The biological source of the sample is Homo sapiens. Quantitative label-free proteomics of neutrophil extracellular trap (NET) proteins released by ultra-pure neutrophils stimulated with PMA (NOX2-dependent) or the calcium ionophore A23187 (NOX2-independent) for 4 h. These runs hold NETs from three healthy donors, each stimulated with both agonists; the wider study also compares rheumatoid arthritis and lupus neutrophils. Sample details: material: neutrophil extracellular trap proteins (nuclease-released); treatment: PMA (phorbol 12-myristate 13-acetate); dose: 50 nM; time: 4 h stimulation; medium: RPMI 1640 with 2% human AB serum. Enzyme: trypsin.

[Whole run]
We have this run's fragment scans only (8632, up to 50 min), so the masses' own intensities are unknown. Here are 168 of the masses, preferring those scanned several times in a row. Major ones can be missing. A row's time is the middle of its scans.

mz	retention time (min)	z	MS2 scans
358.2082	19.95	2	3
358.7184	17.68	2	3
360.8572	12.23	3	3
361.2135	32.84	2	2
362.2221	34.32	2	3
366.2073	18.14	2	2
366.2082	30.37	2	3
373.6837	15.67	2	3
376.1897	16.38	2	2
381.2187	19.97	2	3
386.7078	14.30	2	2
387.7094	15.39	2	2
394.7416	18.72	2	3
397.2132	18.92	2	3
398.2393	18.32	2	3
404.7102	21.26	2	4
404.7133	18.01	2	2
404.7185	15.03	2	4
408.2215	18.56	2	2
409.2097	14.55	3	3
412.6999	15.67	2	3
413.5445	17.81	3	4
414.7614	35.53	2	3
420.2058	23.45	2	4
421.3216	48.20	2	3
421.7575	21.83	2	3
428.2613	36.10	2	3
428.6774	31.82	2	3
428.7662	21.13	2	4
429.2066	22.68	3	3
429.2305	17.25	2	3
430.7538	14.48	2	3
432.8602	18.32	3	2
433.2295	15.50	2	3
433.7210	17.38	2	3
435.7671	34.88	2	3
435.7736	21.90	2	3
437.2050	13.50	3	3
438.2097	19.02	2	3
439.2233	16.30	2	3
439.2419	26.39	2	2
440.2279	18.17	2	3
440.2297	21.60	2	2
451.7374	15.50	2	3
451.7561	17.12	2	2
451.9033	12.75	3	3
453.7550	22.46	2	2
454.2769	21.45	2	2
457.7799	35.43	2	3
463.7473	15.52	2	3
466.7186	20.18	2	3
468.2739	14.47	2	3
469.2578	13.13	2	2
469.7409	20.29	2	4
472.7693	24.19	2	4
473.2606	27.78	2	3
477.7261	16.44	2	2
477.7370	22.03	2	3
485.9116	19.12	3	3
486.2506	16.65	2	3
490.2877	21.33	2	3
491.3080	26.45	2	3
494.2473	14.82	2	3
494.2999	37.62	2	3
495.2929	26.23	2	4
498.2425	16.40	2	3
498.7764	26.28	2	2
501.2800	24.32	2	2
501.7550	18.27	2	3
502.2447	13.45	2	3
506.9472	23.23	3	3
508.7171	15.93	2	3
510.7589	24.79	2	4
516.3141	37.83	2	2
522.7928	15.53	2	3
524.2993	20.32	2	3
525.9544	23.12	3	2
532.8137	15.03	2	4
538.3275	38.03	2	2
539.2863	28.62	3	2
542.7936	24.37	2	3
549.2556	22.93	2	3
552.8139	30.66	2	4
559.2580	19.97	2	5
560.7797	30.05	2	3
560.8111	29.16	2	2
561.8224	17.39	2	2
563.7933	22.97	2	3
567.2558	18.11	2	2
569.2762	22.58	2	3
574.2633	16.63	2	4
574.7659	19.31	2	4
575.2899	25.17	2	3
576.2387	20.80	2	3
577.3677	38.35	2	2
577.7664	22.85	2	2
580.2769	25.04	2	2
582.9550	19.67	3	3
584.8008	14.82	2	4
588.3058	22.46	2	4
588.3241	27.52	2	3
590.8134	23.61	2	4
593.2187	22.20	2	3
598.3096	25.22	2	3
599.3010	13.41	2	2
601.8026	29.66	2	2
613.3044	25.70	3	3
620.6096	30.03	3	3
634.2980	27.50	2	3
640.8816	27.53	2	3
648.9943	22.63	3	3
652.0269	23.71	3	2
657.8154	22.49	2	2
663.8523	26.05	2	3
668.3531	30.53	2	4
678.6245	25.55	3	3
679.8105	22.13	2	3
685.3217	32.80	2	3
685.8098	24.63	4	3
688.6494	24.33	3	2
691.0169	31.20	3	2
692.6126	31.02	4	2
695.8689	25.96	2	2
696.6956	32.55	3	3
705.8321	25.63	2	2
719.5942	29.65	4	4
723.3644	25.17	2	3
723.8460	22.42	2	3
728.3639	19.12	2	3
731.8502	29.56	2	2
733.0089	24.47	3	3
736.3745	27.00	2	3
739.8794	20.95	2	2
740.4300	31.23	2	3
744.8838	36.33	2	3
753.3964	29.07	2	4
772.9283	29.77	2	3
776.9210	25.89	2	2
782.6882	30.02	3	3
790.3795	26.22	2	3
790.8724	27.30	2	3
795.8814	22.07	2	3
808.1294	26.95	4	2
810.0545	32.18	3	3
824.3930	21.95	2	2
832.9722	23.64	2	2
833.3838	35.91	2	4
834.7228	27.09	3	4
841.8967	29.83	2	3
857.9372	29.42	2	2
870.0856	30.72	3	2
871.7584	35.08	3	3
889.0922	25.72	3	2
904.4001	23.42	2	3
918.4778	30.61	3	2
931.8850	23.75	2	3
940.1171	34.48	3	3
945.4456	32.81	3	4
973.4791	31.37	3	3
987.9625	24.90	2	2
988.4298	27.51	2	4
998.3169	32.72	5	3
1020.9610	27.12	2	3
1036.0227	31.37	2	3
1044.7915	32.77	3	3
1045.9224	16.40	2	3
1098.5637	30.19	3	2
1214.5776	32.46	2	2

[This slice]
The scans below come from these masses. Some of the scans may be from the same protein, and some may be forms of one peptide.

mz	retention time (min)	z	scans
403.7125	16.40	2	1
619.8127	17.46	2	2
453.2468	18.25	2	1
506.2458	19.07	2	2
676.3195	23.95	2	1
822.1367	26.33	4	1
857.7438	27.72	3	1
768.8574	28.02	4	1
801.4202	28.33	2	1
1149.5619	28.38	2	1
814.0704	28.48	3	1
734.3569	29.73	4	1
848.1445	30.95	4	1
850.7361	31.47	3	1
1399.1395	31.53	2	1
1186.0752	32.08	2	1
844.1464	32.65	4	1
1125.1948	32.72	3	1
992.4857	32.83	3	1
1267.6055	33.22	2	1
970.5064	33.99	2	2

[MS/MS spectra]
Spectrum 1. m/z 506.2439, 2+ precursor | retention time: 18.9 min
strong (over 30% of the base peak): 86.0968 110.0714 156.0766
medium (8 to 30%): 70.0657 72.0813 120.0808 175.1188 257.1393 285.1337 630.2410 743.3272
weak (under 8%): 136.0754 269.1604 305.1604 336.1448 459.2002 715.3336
Assignment: HFC(cam)GGALIH - secure
Peak assignments:
imm(L/I)	86.0968
imm(H)	110.0714
imm(F)	120.0808
y1	156.0766
a2	257.1393
y2	269.1604
b2	285.1337
b6	630.2410
a7	715.3336
b7	743.3272

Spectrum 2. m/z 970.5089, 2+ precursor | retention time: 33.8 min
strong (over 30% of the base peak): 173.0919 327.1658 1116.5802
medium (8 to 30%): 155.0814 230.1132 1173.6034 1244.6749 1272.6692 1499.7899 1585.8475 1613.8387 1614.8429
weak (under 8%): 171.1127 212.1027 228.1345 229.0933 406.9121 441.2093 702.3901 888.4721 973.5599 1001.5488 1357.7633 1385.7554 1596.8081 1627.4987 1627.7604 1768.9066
Assignment: VALFRDWIDGVLNNPGPG - secure
Peak assignments:
y2-H2O	155.0814
b2	171.1127
y2	173.0919
y3-H2O	212.1027
internal-LN	228.1345
internal-NN	229.0933
y3	230.1132
y4	327.1658
y5	441.2093
b6	702.3901
b7	888.4721
a8	973.5599
b8	1001.5488
b9	1116.5802
b10	1173.6034
a11	1244.6749
b11	1272.6692
a12	1357.7633
b12	1385.7554
b13	1499.7899
a14	1585.8475
b14-NH3	1596.8081
b14	1613.8387
b14 iso1	1614.8429

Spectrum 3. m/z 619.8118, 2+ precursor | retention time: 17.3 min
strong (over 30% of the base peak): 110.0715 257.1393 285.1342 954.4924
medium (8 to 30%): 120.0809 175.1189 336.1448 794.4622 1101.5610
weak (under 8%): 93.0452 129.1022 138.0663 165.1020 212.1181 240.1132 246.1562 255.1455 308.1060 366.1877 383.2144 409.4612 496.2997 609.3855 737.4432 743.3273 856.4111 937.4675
Against scan 1, the neutral mass is about 227.14 Da heavier. Recurring here: scan 1's b2 and b7. Shifted by that mass: that scan's y1 to 383.2144 (y3 here), y2 to 496.2997 (y4 here).
Assignment: HFC(cam)GGALIHAR - secure
Peak assignments:
imm(H)	110.0715
imm(F)	120.0809
y1	175.1189
y2	246.1562
a2	257.1393
b2	285.1342
internal-FC(cam)	308.1060
y3-NH3	366.1877
y3	383.2144
y4	496.2997
y5	609.3855
y7	737.4432
b7	743.3273
y8	794.4622
b8	856.4111
y9-NH3	937.4675
y9	954.4924
y10	1101.5610

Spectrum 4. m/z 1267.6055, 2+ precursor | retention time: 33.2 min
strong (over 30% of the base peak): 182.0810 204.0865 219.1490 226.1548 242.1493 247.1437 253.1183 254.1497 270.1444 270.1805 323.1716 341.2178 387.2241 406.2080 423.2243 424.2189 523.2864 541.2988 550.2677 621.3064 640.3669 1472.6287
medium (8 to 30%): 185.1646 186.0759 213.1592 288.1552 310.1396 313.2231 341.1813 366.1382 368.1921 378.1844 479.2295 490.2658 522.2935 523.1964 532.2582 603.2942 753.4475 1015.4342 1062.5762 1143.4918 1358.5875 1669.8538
Assignment: FVMTAASC(cam)FQSQNPGVSTVVLGAY - secure
Peak assignments:
y1	182.0810
internal-VL-CO	185.1646
internal-VL	213.1592
a2	219.1490
internal-LGA	242.1493
b2	247.1437
y2	253.1183
internal-PGV	254.1497
internal-VST-H2O	270.1444
internal-VLG	270.1805
internal-VST	288.1552
y3	310.1396
internal-PGVS	341.1813
internal-VLGA	341.2178
internal-NPGV	368.1921
b3	378.1844
internal-VSTV	387.2241
y4	423.2243
b4	479.2295
y5	522.2935
internal-SC(cam)FQ	523.1964
b5-H2O	532.2582
internal-PGVSTV	541.2988
b5	550.2677
b6-H2O	603.2942
b6	621.3064
b9	1015.4342
y11	1062.5762
b10	1143.4918
b12	1358.5875
b13	1472.6287

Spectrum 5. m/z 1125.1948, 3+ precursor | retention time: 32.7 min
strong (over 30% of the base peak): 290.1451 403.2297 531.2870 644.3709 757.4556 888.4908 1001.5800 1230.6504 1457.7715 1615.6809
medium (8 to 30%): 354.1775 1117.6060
Assignment: QTFSISSM(ox)SENGYDPQQNLNDLMLLQLDR - probable
Peak assignments:
y2	290.1451
internal-PQQ	354.1775
y3	403.2297
y4	531.2870
y5	644.3709
y6	757.4556
y7	888.4908
y8	1001.5800
y10	1230.6504
y12	1457.7715

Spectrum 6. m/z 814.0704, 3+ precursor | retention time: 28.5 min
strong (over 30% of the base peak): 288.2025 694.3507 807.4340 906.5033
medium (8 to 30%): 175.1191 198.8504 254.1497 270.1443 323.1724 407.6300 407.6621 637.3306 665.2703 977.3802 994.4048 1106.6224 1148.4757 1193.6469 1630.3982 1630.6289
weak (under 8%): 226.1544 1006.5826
Assignment: AASC(cam)FQSQNPGVSTVVLGAYDLR - secure
Peak assignments:
y1	175.1191
internal-PGV	254.1497
y2	288.2025
y5	637.3306
b6	665.2703
y6	694.3507
y7	807.4340
y8	906.5033
b9-NH3	977.3802
b9	994.4048
y10	1106.6224
b11	1148.4757
y11	1193.6469

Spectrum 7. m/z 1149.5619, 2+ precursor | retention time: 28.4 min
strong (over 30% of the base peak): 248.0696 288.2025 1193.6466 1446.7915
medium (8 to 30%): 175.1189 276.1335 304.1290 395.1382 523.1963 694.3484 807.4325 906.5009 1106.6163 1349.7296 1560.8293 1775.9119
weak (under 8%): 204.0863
Compared with scan 6, this peptide measures about 142.08 Da lighter. Shared peaks include scan 6's y1, y2, y6, y7, y8, y10 and y11. Moved by the same mass: scan 6's b6 to 523.1963 (b4 here).
Assignment: SC(cam)FQSQNPGVSTVVLGAYDLR - secure
Peak assignments:
y1	175.1189
b2	248.0696
internal-FQ	276.1335
y2	288.2025
b3	395.1382
b4	523.1963
y6	694.3484
y7	807.4325
y8	906.5009
y10	1106.6163
y11	1193.6466
y13	1349.7296
y14	1446.7915
y15	1560.8293
y17	1775.9119

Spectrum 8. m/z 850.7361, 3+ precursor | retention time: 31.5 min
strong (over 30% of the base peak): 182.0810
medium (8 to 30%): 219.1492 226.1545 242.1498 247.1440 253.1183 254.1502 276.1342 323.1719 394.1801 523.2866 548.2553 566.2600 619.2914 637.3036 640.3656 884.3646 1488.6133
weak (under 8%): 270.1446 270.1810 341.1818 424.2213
Against scan 4, this peptide measures about 15.99 Da heavier. Shared peaks include that scan's b2, y1 and y2. Shifted by that mass: scan 4's b3 to 394.1801, b5 to 566.2600, b6 to 637.3036, b13 to 1488.6133.
Assignment: FVM(ox)TAASC(cam)FQSQNPGVSTVVLGAY - probable
Peak assignments:
y1	182.0810
a2	219.1492
internal-LGA	242.1498
b2	247.1440
y2	253.1183
internal-PGV	254.1502
internal-VLG	270.1810
internal-FQ	276.1342
internal-PGVS	341.1818
b3	394.1801
b5-H2O	548.2553
b5	566.2600
b6-H2O	619.2914
b6	637.3036
b8	884.3646
b13	1488.6133

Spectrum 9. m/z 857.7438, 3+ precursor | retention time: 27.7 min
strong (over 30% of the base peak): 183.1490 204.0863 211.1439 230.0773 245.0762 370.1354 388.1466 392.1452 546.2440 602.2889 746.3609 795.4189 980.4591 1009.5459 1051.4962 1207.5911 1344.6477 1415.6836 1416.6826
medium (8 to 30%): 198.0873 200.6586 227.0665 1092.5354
Assignment: GDGGTPLVC(cam)EGLAHGVASFSLGPC(cam)GR - probable
Peak assignments:
internal-PL-CO	183.1490
internal-PL	211.1439
b3	230.0773
b5-H2O	370.1354
b5	388.1466
y5	546.2440
y7	746.3609
y9	980.4591
y10	1051.4962
y21++	1092.5354
y12	1207.5911
y13	1344.6477
y14	1415.6836
y14 iso1	1416.6826

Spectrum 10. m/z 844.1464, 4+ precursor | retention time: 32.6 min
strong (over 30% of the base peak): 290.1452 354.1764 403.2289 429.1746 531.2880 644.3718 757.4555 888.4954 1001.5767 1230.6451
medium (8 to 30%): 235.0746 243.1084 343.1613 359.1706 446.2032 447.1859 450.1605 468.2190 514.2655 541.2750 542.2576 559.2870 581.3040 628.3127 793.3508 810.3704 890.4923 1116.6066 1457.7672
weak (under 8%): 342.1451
Same neutral mass as scan 5, at another charge and at about the same time. Shared peaks include scan 5's y3, y4, y5, y6, y7, y8, y10 and y12.
Assignment: QTFSISSM(ox)SENGYDPQQNLNDLMLLQLDR - probable
Peak assignments:
internal-SM(ox)	235.0746
internal-QN	243.1084
y2	290.1452
internal-LND	343.1613
internal-PQQ	354.1764
b3-H2O	359.1706
y3	403.2289
b4-H2O	446.2032
b4-NH3	447.1859
internal-NGYD	450.1605
internal-PQQN	468.2190
y4-NH3	514.2655
y4	531.2880
b5-H2O	559.2870
internal-PQQNL	581.3040
y5	644.3718
y6	757.4555
y7	888.4954
y8	1001.5767
y9	1116.6066
y10	1230.6451
y12	1457.7672

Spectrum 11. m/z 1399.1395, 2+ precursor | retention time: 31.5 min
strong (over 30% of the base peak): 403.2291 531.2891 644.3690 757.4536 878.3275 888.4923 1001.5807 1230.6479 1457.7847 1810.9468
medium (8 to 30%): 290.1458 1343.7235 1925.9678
Compared with scan 10, the neutral mass is about 576.29 Da lighter. The peaks in common include that scan's y3, y4, y5, y6, y7, y8, y10 and y12.
Assignment: SSM(ox)SENGYDPQQNLNDLMLLQLDR - secure
Peak assignments:
y2	290.1458
y3	403.2291
y4	531.2891
y5	644.3690
y6	757.4536
y7	888.4923
y8	1001.5807
y10	1230.6479
y11	1343.7235
y12	1457.7847
y15	1810.9468
y16	1925.9678

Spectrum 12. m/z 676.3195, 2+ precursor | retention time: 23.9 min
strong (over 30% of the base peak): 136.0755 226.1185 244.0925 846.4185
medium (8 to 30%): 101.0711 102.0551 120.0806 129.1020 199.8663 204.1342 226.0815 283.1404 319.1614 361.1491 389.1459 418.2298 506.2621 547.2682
Assignment: ENYVADIEVDGK - secure
Peak assignments:
a1	102.0551
y1-H2O	129.1020
imm(Y)	136.0755
y2	204.1342
b2-H2O	226.0815
b2	244.0925
y3	319.1614
b3-H2O	389.1459
y4	418.2298
y5	547.2682
y8	846.4185

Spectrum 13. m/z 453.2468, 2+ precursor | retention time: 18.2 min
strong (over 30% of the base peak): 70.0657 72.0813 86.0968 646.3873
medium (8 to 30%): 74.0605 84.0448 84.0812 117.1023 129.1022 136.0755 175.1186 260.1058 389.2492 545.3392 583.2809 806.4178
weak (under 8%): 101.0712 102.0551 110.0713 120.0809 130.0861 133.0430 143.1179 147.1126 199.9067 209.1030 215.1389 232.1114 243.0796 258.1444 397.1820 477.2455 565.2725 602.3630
Assignment: VC(cam)TGVLTR - secure
Peak assignments:
imm(V)	72.0813
imm(T)	74.0605
imm(L/I)	86.0968
imm(C(cam))	133.0430
y1	175.1186
internal-LT	215.1389
a2	232.1114
internal-TGV	258.1444
b2	260.1058
y3	389.2492
y5	545.3392
y6	646.3873
y7	806.4178

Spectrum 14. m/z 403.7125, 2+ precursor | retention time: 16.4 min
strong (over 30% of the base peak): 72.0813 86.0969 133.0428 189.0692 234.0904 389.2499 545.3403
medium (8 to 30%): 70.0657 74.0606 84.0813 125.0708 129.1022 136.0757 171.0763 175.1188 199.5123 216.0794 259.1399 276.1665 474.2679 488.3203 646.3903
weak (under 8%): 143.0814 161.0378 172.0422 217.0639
Compared with scan 13, this peptide measures about 99.07 Da lighter. The peaks in common include scan 13's y1, y3, y5 and y6.
Assignment: C(cam)TGVLTR - secure
Peak assignments:
imm(V)	72.0813
imm(T)	74.0606
imm(L/I)	86.0969
a1	133.0428
y1	175.1188
a2	234.0904
y2-NH3	259.1399
y2	276.1665
y3	389.2499
y4	488.3203
y5	545.3403
y6	646.3903

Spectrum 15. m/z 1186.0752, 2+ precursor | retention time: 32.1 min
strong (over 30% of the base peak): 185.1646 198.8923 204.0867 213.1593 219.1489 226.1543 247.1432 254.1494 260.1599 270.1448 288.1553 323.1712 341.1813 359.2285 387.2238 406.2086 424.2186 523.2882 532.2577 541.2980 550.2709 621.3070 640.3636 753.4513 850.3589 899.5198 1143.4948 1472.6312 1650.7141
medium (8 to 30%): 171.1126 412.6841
Against scan 4, this peptide measures about 163.06 Da lighter. Recurring here: that scan's b2, b5, b6, b10 and b13. Shifted by that mass: scan 4's y4 to 260.1599 (y3 here), y5 to 359.2285 (y4 here), y11 to 899.5198 (y10 here).
Assignment: FVMTAASC(cam)FQSQNPGVSTVVLGA - probable
Peak assignments:
a2	219.1489
b2	247.1432
internal-PGV	254.1494
y3	260.1599
internal-VST-H2O	270.1448
internal-VST	288.1553
internal-PGVS	341.1813
y4	359.2285
internal-VSTV	387.2238
b5-H2O	532.2577
internal-PGVSTV	541.2980
b5	550.2709
b6	621.3070
b8-H2O	850.3589
y10	899.5198
b10	1143.4948
b13	1472.6312

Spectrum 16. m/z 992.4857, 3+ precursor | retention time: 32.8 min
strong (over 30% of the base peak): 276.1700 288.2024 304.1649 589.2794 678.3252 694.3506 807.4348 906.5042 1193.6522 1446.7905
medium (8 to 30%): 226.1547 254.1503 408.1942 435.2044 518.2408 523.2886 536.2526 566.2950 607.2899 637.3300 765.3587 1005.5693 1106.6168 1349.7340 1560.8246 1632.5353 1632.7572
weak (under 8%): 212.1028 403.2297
Against scan 6, the neutral mass is about 535.25 Da heavier. The peaks in common include that scan's y2, y5, y6, y7, y8, y10 and y11.
Assignment: (cam)-FVMTAASC(cam)FQSQNPGVSTVVLGAYDLR - favoured
Peak assignments:
internal-NP	212.1028
internal-PGV	254.1503
a2	276.1700
y2	288.2024
b2	304.1649
y3	403.2297
b3	435.2044
b4-H2O	518.2408
b4	536.2526
y4	566.2950
b5-H2O	589.2794
b5	607.2899
y5	637.3300
b6	678.3252
y6	694.3506
b7	765.3587
y7	807.4348
y8	906.5042
y9	1005.5693
y10	1106.6168
y11	1193.6522
y13	1349.7340
y14	1446.7905
y15	1560.8246

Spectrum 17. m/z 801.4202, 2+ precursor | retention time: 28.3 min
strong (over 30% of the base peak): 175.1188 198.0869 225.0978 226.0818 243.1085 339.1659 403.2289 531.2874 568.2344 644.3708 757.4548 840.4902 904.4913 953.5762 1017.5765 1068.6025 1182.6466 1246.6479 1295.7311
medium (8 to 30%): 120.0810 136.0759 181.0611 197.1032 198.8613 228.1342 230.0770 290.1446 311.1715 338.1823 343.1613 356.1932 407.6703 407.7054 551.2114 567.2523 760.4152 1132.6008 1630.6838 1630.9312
Compared with scan 11, the neutral mass is about 1195.44 Da lighter. Shared peaks include that scan's y2, y3, y4, y5 and y6.
Assignment: QNLNDLM(ox)LLQLDR - secure
Peak assignments:
y1	175.1188
b2-H2O	225.0978
b2-NH3	226.0818
internal-NL	228.1342
internal-ND	230.0770
b2	243.1085
y2	290.1446
b3-H2O	338.1823
b3-NH3	339.1659
internal-LND	343.1613
b3	356.1932
y3	403.2289
y4	531.2874
b5-H2O	567.2523
b5-NH3	568.2344
y5	644.3708
y6	757.4548
y7-CH4SO	840.4902
y7	904.4913
y8-CH4SO	953.5762
y8	1017.5765
y9-CH4SO	1068.6025
y9	1132.6008
y10-CH4SO	1182.6466
y10	1246.6479
y11-CH4SO	1295.7311

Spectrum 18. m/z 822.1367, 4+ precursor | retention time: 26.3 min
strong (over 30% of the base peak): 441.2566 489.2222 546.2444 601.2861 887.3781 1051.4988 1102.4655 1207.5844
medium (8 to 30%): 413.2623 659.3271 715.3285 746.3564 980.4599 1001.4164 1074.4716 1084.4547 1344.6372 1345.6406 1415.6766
Assignment: (cam)-RGGIC(cam)NGDGGTPLVC(cam)EGLAHGVASFSLGPC(cam)GR - uncertain
Peak assignments:
a4	413.2623
b4	441.2566
y4	489.2222
y5	546.2444
b5	601.2861
y6	659.3271
b6	715.3285
y7	746.3564
b8	887.3781
y9	980.4599
b10	1001.4164
y10	1051.4988
a11	1074.4716
b11-H2O	1084.4547
b11	1102.4655
y12	1207.5844
y13	1344.6372
y13 iso1	1345.6406
y14	1415.6766

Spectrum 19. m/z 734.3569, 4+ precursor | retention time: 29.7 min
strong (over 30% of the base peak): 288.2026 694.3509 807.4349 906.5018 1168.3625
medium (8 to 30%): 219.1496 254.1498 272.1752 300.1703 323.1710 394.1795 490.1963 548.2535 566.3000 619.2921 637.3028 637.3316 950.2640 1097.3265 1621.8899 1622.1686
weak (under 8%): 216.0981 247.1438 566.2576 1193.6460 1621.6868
Compared with scan 8, this peptide measures about 384.21 Da heavier. Shared peaks include that scan's b2, b3, b5 and b6. Shifted by that mass: scan 8's y2 to 637.3316 (y5 here).
Assignment: FVM(ox)TAASC(cam)FQSQNPGVSTVVLGAYDLR - probable
Peak assignments:
internal-QS	216.0981
a2	219.1496
b2	247.1438
internal-PGV	254.1498
y2	288.2026
b3	394.1795
b5-H2O	548.2535
b5	566.2576
b6-H2O	619.2921
b6	637.3028
y5	637.3316
y6	694.3509
y7	807.4349
y8	906.5018
y11	1193.6460

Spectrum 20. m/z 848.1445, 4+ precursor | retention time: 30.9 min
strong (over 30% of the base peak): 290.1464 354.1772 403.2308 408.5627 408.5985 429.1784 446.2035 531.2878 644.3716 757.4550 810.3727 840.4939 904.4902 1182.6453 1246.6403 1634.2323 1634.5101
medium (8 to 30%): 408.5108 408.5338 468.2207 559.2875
Relative to scan 5, this peptide measures about 15.99 Da heavier. Shared peaks include scan 5's y2, y3, y4, y5 and y6. Shifted by that mass: scan 5's y7 to 904.4902, y10 to 1246.6403.
Assignment: QTFSISSM(ox)SENGYDPQQNLNDLM(ox)LLQLDR - probable
Peak assignments:
y2	290.1464
internal-PQQ	354.1772
y3	403.2308
b4-H2O	446.2035
internal-PQQN	468.2207
y4	531.2878
b5-H2O	559.2875
y5	644.3716
y6	757.4550
y7-CH4SO	840.4939
y7	904.4902
y10-CH4SO	1182.6453
y10	1246.6403

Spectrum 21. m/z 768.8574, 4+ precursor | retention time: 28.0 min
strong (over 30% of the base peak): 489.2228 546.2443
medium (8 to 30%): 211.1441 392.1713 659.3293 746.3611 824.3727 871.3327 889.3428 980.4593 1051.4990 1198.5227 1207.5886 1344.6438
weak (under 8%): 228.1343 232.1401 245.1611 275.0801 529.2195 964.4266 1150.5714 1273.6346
Relative to scan 9, the neutral mass is about 501.19 Da heavier. Shared peaks include scan 9's y5, y7, y9, y10, y12 and y13. Shifted by that mass: that scan's b5 to 889.3428 (b10 here).
Assignment: GGIC(cam)NGDGGTPLVC(cam)EGLAHGVASFSLGPC(cam)GR - probable
Peak assignments:
internal-PL	211.1441
b3	228.1343
y2	232.1401
internal-C(cam)N	275.0801
y3	392.1713
y4	489.2228
y5-NH3	529.2195
y5	546.2443
y6	659.3293
y7	746.3611
b10-H2O	871.3327
b10	889.3428
y9	980.4593
y10	1051.4990
y11	1150.5714
y12	1207.5886
y13	1344.6438

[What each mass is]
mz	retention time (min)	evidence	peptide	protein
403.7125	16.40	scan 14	C(cam)TGVLTR	AZU1
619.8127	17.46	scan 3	HFC(cam)GGALIHAR	AZU1
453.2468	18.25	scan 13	VC(cam)TGVLTR	AZU1
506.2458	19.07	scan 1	HFC(cam)GGALIH	AZU1 (or a close relative)
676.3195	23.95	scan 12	ENYVADIEVDGK	RHOA (or a close relative)
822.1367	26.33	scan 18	(cam)-RGGIC(cam)NGDGGTPLVC(cam)EGLAHGVASFSLGPC(cam)GR (only a guess)	AZU1, if the peptide is right
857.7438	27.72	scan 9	GDGGTPLVC(cam)EGLAHGVASFSLGPC(cam)GR	AZU1
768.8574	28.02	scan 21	GGIC(cam)NGDGGTPLVC(cam)EGLAHGVASFSLGPC(cam)GR	AZU1
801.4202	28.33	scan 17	QNLNDLM(ox)LLQLDR	AZU1
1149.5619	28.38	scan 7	SC(cam)FQSQNPGVSTVVLGAYDLR	AZU1
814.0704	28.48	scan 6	AASC(cam)FQSQNPGVSTVVLGAYDLR	AZU1
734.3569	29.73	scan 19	FVM(ox)TAASC(cam)FQSQNPGVSTVVLGAYDLR	AZU1
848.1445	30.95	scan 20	QTFSISSM(ox)SENGYDPQQNLNDLM(ox)LLQLDR	AZU1
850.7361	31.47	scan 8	FVM(ox)TAASC(cam)FQSQNPGVSTVVLGAY	AZU1
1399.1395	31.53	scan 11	SSM(ox)SENGYDPQQNLNDLMLLQLDR	AZU1
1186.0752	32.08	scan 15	FVMTAASC(cam)FQSQNPGVSTVVLGA	AZU1
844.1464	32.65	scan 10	QTFSISSM(ox)SENGYDPQQNLNDLMLLQLDR	AZU1
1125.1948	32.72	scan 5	QTFSISSM(ox)SENGYDPQQNLNDLMLLQLDR	AZU1
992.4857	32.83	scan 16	(cam)-FVMTAASC(cam)FQSQNPGVSTVVLGAYDLR (uncertain)	AZU1, if the peptide is right
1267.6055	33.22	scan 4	FVMTAASC(cam)FQSQNPGVSTVVLGAY	AZU1
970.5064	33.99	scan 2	VALFRDWIDGVLNNPGPG	AZU1

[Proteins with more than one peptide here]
- Scans 1, 2, 3, 4, 5, 6, 7, 8, 9, 10, 11, 13, 14, 15, 17, 19, 20 and 21: 15 peptides of Azurocidin (AZU1, P20160). These scans cover residues 50-87, 95-123, 185-192, 194-224 and 232-249 of its 251 residues. 1 of the peptides could also come from a close relative. Scans 16 and 18 may belong here too.